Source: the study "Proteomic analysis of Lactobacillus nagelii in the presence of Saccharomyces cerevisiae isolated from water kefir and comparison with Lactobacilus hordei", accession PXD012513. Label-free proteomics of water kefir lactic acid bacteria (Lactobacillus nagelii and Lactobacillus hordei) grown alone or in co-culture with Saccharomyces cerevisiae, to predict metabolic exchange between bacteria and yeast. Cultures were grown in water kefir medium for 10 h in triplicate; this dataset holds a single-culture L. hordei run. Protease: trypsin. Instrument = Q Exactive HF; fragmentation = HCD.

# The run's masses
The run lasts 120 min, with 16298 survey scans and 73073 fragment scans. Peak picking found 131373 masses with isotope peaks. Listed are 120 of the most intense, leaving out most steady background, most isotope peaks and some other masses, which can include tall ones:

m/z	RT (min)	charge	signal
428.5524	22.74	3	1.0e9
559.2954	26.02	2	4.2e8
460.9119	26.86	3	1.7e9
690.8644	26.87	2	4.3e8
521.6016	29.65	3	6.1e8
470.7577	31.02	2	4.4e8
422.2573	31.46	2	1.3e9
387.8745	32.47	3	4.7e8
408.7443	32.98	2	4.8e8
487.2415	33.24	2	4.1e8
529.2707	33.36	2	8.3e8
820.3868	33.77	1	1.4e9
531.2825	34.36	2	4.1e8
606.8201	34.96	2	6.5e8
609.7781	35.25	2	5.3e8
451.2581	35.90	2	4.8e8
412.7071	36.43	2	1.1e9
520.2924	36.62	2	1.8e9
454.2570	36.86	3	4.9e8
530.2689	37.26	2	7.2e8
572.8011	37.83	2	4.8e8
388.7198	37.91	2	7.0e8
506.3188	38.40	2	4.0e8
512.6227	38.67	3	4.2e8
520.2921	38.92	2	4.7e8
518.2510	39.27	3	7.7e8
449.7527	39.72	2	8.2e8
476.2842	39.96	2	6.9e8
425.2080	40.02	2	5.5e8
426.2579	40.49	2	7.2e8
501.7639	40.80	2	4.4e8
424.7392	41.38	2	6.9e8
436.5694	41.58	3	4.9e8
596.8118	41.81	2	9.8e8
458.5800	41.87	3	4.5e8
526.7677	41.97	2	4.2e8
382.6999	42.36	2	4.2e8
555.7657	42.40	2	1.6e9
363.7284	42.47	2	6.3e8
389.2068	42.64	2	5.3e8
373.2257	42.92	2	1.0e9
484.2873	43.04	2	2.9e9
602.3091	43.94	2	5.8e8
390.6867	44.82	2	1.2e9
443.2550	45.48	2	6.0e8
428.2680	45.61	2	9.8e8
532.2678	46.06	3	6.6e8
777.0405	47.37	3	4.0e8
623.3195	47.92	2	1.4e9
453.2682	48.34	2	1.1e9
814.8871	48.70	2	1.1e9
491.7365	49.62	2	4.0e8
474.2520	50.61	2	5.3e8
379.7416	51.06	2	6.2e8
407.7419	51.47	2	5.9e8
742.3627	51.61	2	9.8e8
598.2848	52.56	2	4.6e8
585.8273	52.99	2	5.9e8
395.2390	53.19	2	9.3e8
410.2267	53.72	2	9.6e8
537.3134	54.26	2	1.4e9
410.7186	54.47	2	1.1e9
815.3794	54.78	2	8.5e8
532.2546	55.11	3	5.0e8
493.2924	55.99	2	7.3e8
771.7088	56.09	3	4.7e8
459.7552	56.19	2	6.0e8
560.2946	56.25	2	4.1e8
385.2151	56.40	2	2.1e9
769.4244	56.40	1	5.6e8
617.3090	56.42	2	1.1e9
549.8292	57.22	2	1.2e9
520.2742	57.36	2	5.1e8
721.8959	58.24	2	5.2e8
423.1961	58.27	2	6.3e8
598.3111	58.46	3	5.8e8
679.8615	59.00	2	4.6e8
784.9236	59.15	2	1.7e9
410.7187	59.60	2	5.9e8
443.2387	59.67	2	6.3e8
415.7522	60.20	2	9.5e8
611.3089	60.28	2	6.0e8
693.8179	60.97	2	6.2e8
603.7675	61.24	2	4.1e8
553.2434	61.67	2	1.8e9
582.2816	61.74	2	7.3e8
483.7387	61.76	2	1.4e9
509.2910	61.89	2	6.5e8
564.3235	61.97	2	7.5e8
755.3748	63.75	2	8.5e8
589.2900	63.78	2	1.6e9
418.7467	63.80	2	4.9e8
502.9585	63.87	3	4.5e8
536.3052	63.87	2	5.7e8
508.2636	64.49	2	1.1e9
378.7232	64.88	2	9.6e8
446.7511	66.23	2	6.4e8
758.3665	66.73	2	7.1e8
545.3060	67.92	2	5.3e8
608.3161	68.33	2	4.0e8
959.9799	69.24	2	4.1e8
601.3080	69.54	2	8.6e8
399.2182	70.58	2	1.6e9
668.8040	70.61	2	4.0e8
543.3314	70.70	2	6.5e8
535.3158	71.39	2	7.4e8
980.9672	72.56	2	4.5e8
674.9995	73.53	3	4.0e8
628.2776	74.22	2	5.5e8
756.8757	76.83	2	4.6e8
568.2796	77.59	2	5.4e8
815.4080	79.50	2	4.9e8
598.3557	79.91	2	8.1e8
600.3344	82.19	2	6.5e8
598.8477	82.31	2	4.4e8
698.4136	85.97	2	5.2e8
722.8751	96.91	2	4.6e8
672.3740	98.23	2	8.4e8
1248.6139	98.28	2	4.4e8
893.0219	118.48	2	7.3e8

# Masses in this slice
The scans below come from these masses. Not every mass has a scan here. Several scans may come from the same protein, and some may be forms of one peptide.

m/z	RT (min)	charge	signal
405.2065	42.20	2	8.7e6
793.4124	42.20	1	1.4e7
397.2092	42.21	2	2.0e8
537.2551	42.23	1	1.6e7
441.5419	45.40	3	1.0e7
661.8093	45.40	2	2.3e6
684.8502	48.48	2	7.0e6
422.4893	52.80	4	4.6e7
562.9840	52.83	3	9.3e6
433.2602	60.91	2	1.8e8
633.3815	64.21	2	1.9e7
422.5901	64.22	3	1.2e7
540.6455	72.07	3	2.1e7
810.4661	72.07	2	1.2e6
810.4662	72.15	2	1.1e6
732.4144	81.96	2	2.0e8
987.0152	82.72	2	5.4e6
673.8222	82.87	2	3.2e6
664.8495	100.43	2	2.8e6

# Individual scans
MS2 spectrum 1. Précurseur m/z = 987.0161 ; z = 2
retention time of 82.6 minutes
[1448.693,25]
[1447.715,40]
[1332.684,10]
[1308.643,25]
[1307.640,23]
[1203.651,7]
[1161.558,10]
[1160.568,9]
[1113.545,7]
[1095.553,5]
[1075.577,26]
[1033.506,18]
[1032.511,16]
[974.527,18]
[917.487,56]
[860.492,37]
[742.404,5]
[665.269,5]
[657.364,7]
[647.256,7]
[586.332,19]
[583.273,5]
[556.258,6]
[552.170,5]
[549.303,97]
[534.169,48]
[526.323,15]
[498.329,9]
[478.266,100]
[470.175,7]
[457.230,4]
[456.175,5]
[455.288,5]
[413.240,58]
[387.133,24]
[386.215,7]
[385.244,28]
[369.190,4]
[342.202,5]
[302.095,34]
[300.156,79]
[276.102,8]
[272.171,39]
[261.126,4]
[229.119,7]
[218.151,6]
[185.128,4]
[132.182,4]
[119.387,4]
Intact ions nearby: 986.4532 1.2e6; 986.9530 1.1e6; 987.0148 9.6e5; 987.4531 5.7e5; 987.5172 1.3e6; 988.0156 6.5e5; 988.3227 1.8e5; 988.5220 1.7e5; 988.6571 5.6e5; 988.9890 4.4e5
Identified fragments: b2 = 185.128; y2 = 218.151; internal DL = 229.119; internal PY = 261.126; b3 = 300.156; internal DLI = 342.202; a4 = 385.244; b4 = 413.240; internal DLID = 457.230; y4 = 478.266; a5 = 498.329; b5 = 526.323; y5 = 549.303; y8 = 860.492; y9 = 974.527; y10 = 1075.577; b10 = 1113.545; y11 = 1203.651; y12 = 1332.684; y13 = 1447.715
ID: LADLIDEQTNPTIAPYAK 0.99
Probably mixed in: EM[+15.9949]QM[+15.9949]IFQDPYASLNPR, 2+, precursor 986.45. Ions: y2 = 272.171; y3 = 386.215; y5 = 586.332; y6 = 657.364; y8 = 917.487; y9 = 1032.511; y10 = 1160.568; y11 = 1307.640

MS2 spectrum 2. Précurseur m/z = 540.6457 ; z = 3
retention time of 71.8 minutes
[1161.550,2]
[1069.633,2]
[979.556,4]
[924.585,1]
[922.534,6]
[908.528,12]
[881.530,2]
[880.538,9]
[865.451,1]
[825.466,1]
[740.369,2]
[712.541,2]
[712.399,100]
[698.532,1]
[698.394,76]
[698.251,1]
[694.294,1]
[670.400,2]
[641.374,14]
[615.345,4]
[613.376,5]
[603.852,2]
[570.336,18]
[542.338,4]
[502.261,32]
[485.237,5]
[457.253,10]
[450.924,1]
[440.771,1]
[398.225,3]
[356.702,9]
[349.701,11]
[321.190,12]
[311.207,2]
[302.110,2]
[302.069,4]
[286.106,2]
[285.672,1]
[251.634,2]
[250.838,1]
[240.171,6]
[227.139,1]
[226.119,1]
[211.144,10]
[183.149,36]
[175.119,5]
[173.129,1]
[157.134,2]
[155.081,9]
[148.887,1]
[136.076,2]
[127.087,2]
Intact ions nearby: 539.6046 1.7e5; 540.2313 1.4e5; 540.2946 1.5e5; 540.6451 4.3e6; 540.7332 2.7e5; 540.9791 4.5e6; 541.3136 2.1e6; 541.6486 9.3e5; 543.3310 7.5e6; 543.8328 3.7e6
Identified fragments: internal GP-CO = 127.087; internal GP = 155.081; y1 = 175.119; internal PI-CO = 183.149; internal PI = 211.144; internal AGP = 226.119; y4 2+ = 251.634; b6 2+ = 285.672; b7 2+ = 321.190; b8 2+ = 349.701; y6 2+ = 356.702; b9 2+ = 398.225; b5 = 457.253; y4-NH3 = 485.237; y4 = 502.261; a6 = 542.338; b6 = 570.336; a7 = 613.376; y5 = 615.345; b7 = 641.374; a8 = 670.400; b8 = 698.394; y6 = 712.399; a10 = 880.538; b10 = 908.528; y8 = 922.534; y9 = 979.556
ID: RTGAAIAGPIPLPTER 0.99

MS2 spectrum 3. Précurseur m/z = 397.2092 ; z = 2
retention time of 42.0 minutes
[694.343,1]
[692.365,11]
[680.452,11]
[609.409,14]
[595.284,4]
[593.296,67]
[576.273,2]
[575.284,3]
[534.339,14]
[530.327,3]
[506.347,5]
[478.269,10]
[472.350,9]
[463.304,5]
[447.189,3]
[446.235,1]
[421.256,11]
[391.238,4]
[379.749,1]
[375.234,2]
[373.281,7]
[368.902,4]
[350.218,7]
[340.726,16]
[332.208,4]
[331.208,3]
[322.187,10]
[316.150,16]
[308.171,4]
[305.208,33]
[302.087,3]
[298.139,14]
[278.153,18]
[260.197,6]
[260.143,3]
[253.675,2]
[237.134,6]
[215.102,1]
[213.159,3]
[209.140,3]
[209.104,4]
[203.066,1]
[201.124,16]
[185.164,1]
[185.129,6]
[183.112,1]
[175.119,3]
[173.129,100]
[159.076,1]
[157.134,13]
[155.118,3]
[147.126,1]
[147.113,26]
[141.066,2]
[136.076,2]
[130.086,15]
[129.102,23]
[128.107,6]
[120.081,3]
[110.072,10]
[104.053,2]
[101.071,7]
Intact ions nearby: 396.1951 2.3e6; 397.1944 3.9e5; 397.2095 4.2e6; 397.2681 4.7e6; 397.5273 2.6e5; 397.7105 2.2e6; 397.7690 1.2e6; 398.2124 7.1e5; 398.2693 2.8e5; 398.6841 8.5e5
Identified fragments: immonium M = 104.053; y1-H2O = 129.102; y1-NH3 = 130.086; y1 = 147.113; a2 = 173.129; b2-H2O = 183.112; b2 = 201.124; internal DS = 203.066; internal VD = 215.102; y2-H2O = 260.143; y2 = 278.153; b3-H2O = 298.139; b3 = 316.150; y3 = 391.238; internal DSLM = 447.189; y4 = 478.269; y5-H2O = 575.284; y5-NH3 = 576.273; y5 = 593.296; y6 = 692.365
ID: TVDSLMK 0.99
Probably mixed in: LAHVLLK, 2+, precursor 397.27. Ions: b2 = 185.129; y2 = 260.197; b3 = 322.187; y3 = 373.281; b4 = 421.256; y4 = 472.350; b5 = 534.339; y5 = 609.409

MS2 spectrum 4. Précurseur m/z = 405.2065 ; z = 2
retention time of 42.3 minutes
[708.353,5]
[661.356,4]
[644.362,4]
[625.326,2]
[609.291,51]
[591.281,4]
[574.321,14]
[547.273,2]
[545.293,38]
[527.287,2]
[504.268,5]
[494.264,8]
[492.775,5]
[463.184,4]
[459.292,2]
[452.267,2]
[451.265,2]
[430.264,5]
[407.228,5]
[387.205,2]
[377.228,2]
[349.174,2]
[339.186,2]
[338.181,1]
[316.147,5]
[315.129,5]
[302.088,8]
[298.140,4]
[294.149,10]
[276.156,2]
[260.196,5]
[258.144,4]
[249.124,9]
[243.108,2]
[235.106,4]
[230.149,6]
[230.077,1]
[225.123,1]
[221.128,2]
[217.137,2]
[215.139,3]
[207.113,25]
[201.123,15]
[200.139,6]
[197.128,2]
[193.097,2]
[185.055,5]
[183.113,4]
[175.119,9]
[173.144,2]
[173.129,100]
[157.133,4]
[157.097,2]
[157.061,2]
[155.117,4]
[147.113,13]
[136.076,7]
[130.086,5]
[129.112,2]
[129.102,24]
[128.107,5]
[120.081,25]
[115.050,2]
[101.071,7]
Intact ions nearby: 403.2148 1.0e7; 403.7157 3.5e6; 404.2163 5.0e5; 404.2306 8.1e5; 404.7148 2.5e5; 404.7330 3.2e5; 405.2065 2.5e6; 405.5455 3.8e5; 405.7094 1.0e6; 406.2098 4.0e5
Relative to scan 3, the neutral mass is about 15.99 Da heavier. The peaks in common include that scan's b2, b3 and y1. Shifted by that mass: scan 3's y2 to 294.149, y3 to 407.228, y4 to 494.264, y5 to 609.291, y6 to 708.353.
Identified fragments: y1-H2O = 129.102; y1-NH3 = 130.086; y1 = 147.113; a2 = 173.129; b2-H2O = 183.113; b2 = 201.123; y2-CH4SO = 230.149; y2 = 294.149; b3-H2O = 298.140; b3 = 316.147; y3 = 407.228; y4-CH4SO = 430.264; internal DSLM[+15.9949] = 463.184; y4 = 494.264; y5-CH4SO = 545.293; y5-H2O = 591.281; y5 = 609.291; y6-CH4SO = 644.362; y6 = 708.353
ID: TVDSLM[+15.9949]K 0.99

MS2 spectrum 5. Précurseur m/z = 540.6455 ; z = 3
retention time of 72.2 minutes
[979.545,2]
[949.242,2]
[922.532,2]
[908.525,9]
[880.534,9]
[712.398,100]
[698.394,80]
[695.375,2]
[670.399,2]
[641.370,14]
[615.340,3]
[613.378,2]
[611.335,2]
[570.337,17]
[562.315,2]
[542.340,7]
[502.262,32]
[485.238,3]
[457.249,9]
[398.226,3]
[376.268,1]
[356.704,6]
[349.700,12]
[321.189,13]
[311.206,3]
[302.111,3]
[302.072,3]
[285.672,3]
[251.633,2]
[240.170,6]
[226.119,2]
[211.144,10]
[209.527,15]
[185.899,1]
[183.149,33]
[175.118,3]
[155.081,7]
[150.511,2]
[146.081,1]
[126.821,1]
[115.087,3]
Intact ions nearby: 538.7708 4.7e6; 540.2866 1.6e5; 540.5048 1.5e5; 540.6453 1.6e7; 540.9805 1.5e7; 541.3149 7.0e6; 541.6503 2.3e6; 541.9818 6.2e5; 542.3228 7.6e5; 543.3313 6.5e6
The same precursor as scan 2 and at about the same time. The peaks in common include that scan's y1, y4, y4 2+, y5, y6, y6 2+, y8 and y9.
Identified fragments: internal GP = 155.081; y1 = 175.118; internal PI-CO = 183.149; internal PI = 211.144; internal AGP = 226.119; y4 2+ = 251.633; b6 2+ = 285.672; b7 2+ = 321.189; b8 2+ = 349.700; y6 2+ = 356.704; b9 2+ = 398.226; b5 = 457.249; y4-NH3 = 485.238; y4 = 502.262; a6 = 542.340; b6 = 570.337; a7 = 613.378; y5 = 615.340; b7 = 641.370; a8 = 670.399; y6-NH3 = 695.375; b8 = 698.394; y6 = 712.398; a10 = 880.534; b10 = 908.525; y8 = 922.532; y9 = 979.545
ID: RTGAAIAGPIPLPTER 0.99

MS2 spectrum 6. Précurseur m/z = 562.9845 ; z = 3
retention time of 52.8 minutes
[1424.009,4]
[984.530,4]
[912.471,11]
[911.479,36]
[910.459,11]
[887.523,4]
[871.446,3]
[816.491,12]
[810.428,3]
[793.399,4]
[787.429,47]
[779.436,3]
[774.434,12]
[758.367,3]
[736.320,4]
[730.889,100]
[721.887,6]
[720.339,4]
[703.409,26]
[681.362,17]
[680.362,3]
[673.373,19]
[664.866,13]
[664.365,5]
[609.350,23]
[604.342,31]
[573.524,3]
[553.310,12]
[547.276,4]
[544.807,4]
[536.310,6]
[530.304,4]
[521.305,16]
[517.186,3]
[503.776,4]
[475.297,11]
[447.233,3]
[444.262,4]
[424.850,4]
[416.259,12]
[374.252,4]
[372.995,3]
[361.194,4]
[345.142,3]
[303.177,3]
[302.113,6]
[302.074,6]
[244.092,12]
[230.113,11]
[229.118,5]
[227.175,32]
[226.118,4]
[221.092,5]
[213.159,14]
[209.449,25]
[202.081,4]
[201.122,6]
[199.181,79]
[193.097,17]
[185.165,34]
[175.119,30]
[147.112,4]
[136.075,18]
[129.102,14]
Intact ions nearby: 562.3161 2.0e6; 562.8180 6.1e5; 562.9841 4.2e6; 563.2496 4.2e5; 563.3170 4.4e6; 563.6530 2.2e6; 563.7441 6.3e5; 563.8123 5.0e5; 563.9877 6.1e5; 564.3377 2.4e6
Identified fragments: y1 = 175.119; internal IV-CO = 185.165; a2 = 199.181; internal LD-CO = 201.122; internal IV = 213.159; b2 = 227.175; internal LD = 229.118; internal DQ = 244.092; y3 = 374.252; y4 = 475.297; y9-H2O 2+ = 521.305; y9 2+ = 530.304; y5 = 604.342; y11 2+ = 609.350; y12-H2O 2+ = 664.365; y12-NH3 2+ = 664.866; y12 2+ = 673.373; y6 = 703.409; y13-H2O 2+ = 721.887; y13 2+ = 730.889; y14 2+ = 787.429; y7 = 816.491; b8 = 871.446; b9 = 984.530
ID: ILDQSADKIVETAKR 0.99

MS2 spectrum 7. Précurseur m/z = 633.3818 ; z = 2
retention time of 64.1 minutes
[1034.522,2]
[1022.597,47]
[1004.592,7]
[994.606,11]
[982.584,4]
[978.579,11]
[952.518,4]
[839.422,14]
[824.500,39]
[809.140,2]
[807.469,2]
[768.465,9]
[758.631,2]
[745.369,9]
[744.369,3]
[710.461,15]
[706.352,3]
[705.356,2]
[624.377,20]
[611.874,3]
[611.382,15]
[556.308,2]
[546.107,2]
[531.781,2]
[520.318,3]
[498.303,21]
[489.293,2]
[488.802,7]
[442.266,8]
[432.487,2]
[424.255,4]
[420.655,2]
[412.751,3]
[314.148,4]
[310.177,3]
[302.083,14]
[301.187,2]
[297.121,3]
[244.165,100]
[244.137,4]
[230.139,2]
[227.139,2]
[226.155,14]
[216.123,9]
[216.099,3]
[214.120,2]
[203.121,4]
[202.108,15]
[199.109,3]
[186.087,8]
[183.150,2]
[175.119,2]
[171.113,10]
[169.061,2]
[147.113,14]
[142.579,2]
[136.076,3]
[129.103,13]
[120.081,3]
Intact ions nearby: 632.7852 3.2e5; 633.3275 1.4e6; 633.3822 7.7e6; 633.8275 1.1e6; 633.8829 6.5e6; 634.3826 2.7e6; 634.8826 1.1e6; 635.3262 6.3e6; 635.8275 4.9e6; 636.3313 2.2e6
Identified fragments: y1-H2O = 129.103; y1 = 147.113; internal PT-CO = 171.113; internal PT = 199.109; internal VN = 214.120; y2-H2O = 226.155; y2-NH3 = 227.139; y2 = 244.165; b7 2+ = 412.751; y4-H2O = 424.255; y4 = 442.266; b4 = 498.303; y5 = 556.308; b5 = 611.382; parent-H2O 2+ = 624.377; b6 = 710.461; y7 = 768.465; b7-NH3 = 807.469; b7 = 824.500; a9 = 994.606; b9-H2O = 1004.592; b9 = 1022.597
ID: RLIDIVNPTPK 0.99

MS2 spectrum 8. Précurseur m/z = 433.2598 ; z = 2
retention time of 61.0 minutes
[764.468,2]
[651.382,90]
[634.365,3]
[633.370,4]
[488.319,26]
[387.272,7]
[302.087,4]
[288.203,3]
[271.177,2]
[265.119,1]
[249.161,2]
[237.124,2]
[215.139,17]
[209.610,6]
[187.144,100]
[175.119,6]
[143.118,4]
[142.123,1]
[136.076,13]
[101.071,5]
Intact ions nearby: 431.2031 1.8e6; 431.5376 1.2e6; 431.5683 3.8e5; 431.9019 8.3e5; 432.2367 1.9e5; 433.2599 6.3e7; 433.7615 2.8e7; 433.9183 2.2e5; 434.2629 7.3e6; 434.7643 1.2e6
Identified fragments: immonium Y = 136.076; y1 = 175.119; a2 = 187.144; b2 = 215.139; internal YT-CO = 237.124; internal YT = 265.119; y2-NH3 = 271.177; y2 = 288.203; y3 = 387.272; y4 = 488.319; y5-H2O = 633.370; y5 = 651.382; y6 = 764.468
ID: TLYTVIR 0.99

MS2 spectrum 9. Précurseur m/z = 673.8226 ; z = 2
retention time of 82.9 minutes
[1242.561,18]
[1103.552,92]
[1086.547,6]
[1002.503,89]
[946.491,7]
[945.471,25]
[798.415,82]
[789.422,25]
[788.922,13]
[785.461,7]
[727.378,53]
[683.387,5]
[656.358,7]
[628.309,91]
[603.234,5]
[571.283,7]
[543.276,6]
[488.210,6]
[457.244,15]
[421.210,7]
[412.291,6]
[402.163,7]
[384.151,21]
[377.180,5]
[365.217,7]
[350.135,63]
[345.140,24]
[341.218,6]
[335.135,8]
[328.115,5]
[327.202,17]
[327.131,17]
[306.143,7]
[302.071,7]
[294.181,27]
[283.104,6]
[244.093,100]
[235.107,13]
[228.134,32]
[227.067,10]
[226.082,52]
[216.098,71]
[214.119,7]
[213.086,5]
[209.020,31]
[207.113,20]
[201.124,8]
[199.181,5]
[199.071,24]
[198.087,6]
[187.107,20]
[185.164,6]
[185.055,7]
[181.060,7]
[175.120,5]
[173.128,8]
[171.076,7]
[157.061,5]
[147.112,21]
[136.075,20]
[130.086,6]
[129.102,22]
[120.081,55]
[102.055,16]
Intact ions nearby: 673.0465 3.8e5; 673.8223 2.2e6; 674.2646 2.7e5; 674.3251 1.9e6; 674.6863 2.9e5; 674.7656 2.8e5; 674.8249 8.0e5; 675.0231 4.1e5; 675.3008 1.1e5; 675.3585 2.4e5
Identified fragments: immonium E = 102.055; immonium F = 120.081; y1-H2O = 129.102; y1-NH3 = 130.086; immonium Y = 136.075; y1 = 147.112; a2 = 216.098; b2-H2O = 226.082; b2-NH3 = 227.067; internal AVG = 228.134; b2 = 244.093; y2 = 294.181; internal TGF = 306.143; b3-H2O = 327.131; b3-NH3 = 328.115; internal GNY = 335.135; b3 = 345.140; internal TGFA = 377.180; b4-H2O = 384.151; b4 = 402.163; y3 = 457.244; y10-H2O 2+ = 543.276; y4 = 571.283; b6-NH3 = 603.234; y5 = 628.309; y6 = 727.378; y7 = 798.415; y9 = 1002.503; y10 = 1103.552
ID: NETGFAVGNYFK 0.99

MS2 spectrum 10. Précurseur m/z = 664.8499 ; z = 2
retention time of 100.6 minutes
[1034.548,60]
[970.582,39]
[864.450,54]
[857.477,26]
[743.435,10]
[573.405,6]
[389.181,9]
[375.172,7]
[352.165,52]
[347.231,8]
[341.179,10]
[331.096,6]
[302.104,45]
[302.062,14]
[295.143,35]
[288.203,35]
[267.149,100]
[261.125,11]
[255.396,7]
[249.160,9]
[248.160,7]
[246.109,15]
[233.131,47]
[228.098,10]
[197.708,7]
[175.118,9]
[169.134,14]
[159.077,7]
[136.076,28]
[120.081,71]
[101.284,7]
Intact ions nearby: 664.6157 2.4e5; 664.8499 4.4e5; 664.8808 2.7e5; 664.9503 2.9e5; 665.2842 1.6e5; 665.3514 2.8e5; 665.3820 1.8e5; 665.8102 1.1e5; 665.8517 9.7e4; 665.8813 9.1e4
Identified fragments: immonium F = 120.081; y2 = 248.160; a2 = 267.149; b2 = 295.143; y3 = 347.231; b3 = 352.165; y8 = 864.450; y10 = 1034.548
ID: FFGIGESMLVTK 0.90

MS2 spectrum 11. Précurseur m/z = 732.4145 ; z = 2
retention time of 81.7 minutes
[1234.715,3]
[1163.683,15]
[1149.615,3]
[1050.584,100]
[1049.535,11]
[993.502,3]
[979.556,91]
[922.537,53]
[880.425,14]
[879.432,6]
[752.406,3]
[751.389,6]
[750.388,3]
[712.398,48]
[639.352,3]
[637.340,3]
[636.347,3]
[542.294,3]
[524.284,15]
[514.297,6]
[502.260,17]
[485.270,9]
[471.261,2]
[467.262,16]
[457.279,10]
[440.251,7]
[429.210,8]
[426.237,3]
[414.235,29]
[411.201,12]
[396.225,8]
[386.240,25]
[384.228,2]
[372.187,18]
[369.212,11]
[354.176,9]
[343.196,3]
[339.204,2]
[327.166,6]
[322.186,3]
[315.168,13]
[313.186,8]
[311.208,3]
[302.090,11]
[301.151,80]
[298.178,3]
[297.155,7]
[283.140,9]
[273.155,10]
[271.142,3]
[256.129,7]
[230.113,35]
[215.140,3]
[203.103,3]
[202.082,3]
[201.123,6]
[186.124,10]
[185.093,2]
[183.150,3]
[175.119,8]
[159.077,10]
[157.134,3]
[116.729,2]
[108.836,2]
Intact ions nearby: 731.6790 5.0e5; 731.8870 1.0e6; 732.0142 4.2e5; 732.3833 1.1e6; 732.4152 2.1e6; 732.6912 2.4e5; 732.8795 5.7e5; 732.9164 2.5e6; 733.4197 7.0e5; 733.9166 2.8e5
Against scan 5, this peptide measures about 156.10 Da lighter. Recurring here: that scan's y1, y4, y6, y8 and y9. Moved by the same mass: that scan's b5 to 301.151 (b4 here), b6 to 414.235 (b5 here), b7 to 485.270 (b6 here), b8 to 542.294 (b7 here).
Identified fragments: b2 = 159.077; y1 = 175.119; b3 = 230.113; a4 = 273.155; b4-H2O = 283.140; b4 = 301.151; internal GAAI = 313.186; internal IAGP = 339.204; a5 = 386.240; b5-H2O = 396.225; b5 = 414.235; a6 = 457.279; b6-H2O = 467.262; b6 = 485.270; y4 = 502.260; a7 = 514.297; b7-H2O = 524.284; b7 = 542.294; b8 = 639.352; y6 = 712.398; y8 = 922.537; y9 = 979.556; y10 = 1050.584; y11 = 1163.683; y12 = 1234.715
ID: TGAAIAGPIPLPTER 0.99

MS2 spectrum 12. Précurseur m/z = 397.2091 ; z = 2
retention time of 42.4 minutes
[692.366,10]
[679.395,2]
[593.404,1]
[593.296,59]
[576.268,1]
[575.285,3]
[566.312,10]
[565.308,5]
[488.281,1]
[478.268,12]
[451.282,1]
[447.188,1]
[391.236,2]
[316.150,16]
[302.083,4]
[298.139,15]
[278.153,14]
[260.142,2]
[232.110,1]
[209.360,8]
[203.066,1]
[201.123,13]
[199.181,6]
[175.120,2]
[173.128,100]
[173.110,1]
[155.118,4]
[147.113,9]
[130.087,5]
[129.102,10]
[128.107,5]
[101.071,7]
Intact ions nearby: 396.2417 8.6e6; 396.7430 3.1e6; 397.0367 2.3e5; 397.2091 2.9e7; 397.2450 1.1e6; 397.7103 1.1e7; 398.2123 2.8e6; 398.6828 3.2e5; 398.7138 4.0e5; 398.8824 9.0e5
Same precursor as scan 3 and at about the same time. The peaks in common include that scan's b2, b3, y1, y2, y3, y4, y5 and y6.
Identified fragments: y1-H2O = 129.102; y1-NH3 = 130.087; y1 = 147.113; a2 = 173.128; b2 = 201.123; internal DS = 203.066; y2-H2O = 260.142; y2 = 278.153; b3-H2O = 298.139; b3 = 316.150; y3 = 391.236; internal DSLM = 447.188; y4 = 478.268; y5-H2O = 575.285; y5-NH3 = 576.268; y5 = 593.296; y6 = 692.366
ID: TVDSLMK 0.99

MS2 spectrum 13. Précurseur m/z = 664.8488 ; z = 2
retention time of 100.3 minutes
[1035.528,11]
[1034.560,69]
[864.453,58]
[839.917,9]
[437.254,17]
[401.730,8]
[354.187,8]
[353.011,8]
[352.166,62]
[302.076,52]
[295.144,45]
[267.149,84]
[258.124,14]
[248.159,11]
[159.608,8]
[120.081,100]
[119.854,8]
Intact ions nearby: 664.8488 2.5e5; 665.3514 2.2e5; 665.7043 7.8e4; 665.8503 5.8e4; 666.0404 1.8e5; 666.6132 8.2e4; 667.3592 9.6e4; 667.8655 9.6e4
Same precursor as scan 10 and at about the same time. Shared peaks include that scan's b2, b3, y2, y8 and y10.
Identified fragments: immonium F = 120.081; y2 = 248.159; a2 = 267.149; b2 = 295.144; b3 = 352.166; y8 = 864.453; y10 = 1034.560
ID: FFGIGESMLVTK 0.90

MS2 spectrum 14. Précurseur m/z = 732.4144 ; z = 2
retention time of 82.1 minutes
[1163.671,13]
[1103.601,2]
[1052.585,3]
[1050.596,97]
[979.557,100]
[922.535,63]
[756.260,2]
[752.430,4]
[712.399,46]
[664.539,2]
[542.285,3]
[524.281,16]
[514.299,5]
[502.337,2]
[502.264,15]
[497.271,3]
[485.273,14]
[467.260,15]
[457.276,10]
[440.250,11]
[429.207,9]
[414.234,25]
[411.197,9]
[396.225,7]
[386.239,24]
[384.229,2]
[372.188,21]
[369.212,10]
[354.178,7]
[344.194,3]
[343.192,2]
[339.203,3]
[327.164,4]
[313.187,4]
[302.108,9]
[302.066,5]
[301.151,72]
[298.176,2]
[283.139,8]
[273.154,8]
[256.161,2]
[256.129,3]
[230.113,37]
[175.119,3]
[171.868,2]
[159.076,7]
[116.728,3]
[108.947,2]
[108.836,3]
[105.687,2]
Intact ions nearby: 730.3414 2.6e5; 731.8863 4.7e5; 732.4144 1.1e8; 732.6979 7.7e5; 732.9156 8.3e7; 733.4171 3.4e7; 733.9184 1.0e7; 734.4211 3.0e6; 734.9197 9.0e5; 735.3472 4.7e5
Same precursor as scan 11 and at about the same time. The peaks in common include that scan's b6, y1, y4, y6, y8, y9, y10 and y11.
Identified fragments: b2 = 159.076; y1 = 175.119; b3 = 230.113; a4 = 273.154; b4-H2O = 283.139; b4 = 301.151; internal GAAI = 313.187; internal IAGP = 339.203; a5 = 386.239; b5-H2O = 396.225; b5 = 414.234; a6 = 457.276; b6-H2O = 467.260; b6 = 485.273; y4 = 502.264; b7-H2O = 524.281; y6 = 712.399; b9 = 752.430; y8 = 922.535; y9 = 979.557; y10 = 1050.596; y11 = 1163.671
ID: TGAAIAGPIPLPTER 0.99

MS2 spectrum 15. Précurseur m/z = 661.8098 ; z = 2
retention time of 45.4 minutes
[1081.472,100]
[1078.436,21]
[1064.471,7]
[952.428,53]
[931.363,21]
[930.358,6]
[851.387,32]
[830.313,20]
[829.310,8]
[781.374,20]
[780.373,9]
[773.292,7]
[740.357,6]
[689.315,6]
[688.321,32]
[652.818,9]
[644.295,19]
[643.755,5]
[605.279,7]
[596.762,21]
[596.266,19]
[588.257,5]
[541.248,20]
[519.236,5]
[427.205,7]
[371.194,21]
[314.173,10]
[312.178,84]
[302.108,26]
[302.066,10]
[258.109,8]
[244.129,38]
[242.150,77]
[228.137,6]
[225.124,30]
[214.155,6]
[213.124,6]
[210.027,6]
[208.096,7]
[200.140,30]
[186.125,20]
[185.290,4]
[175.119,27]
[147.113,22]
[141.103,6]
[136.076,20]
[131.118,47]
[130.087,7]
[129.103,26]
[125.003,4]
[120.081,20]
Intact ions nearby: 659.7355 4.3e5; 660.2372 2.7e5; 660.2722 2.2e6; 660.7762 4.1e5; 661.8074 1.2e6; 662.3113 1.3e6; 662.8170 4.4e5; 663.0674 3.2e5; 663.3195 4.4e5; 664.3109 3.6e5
Identified fragments: immonium F = 120.081; immonium Y = 136.076; y1 = 175.119; a2 = 214.155; b2-NH3 = 225.124; b2 = 242.150; internal QE = 258.109; y2 = 312.178; b3 = 371.194; y3 = 427.205; y4 = 541.248; y9-H2O 2+ = 596.266; y9-NH3 2+ = 596.762; y5 = 688.321; y6 = 851.387; y7 = 952.428; y8 = 1081.472
ID: LQETYFNDHR 0.99

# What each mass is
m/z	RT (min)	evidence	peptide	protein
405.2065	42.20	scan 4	TVDSLM[+15.9949]K	rpsJ
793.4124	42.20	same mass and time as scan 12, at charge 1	TVDSLMK	rpsJ
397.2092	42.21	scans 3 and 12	TVDSLMK	rpsJ
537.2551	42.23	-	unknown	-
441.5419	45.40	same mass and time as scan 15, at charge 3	LQETYFNDHR	cinA
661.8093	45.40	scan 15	LQETYFNDHR	cinA
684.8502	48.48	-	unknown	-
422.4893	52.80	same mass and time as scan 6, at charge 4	ILDQSADKIVETAKR	rpsJ
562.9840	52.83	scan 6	ILDQSADKIVETAKR	rpsJ
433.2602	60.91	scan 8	TLYTVIR	rpsJ
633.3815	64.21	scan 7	RLIDIVNPTPK	rpsJ
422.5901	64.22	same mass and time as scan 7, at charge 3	RLIDIVNPTPK	rpsJ
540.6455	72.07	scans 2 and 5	RTGAAIAGPIPLPTER	rpsJ
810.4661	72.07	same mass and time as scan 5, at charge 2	RTGAAIAGPIPLPTER	rpsJ
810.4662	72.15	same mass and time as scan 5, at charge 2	RTGAAIAGPIPLPTER	rpsJ
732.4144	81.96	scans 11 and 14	TGAAIAGPIPLPTER	rpsJ
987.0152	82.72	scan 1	LADLIDEQTNPTIAPYAK	cinA
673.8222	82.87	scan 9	NETGFAVGNYFK	cinA
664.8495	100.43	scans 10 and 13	FFGIGESMLVTK	cinA

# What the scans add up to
- Scans 1, 9, 10, 13 and 15: 4 peptides of Putative competence-damage inducible protein (cinA, A0A3Q8CJY7, Liquorilactobacillus hordei). These scans cover residues 129-140, 169-178 and 186-215 of its 412 residues.
- Scans 2, 3, 4, 5, 6, 7, 8, 11, 12 and 14: 6 peptides of Small ribosomal subunit protein uS10 (rpsJ, A0A3Q8C8I5, Liquorilactobacillus hordei). These scans cover residues 17-53 and 72-89 of its 102 residues.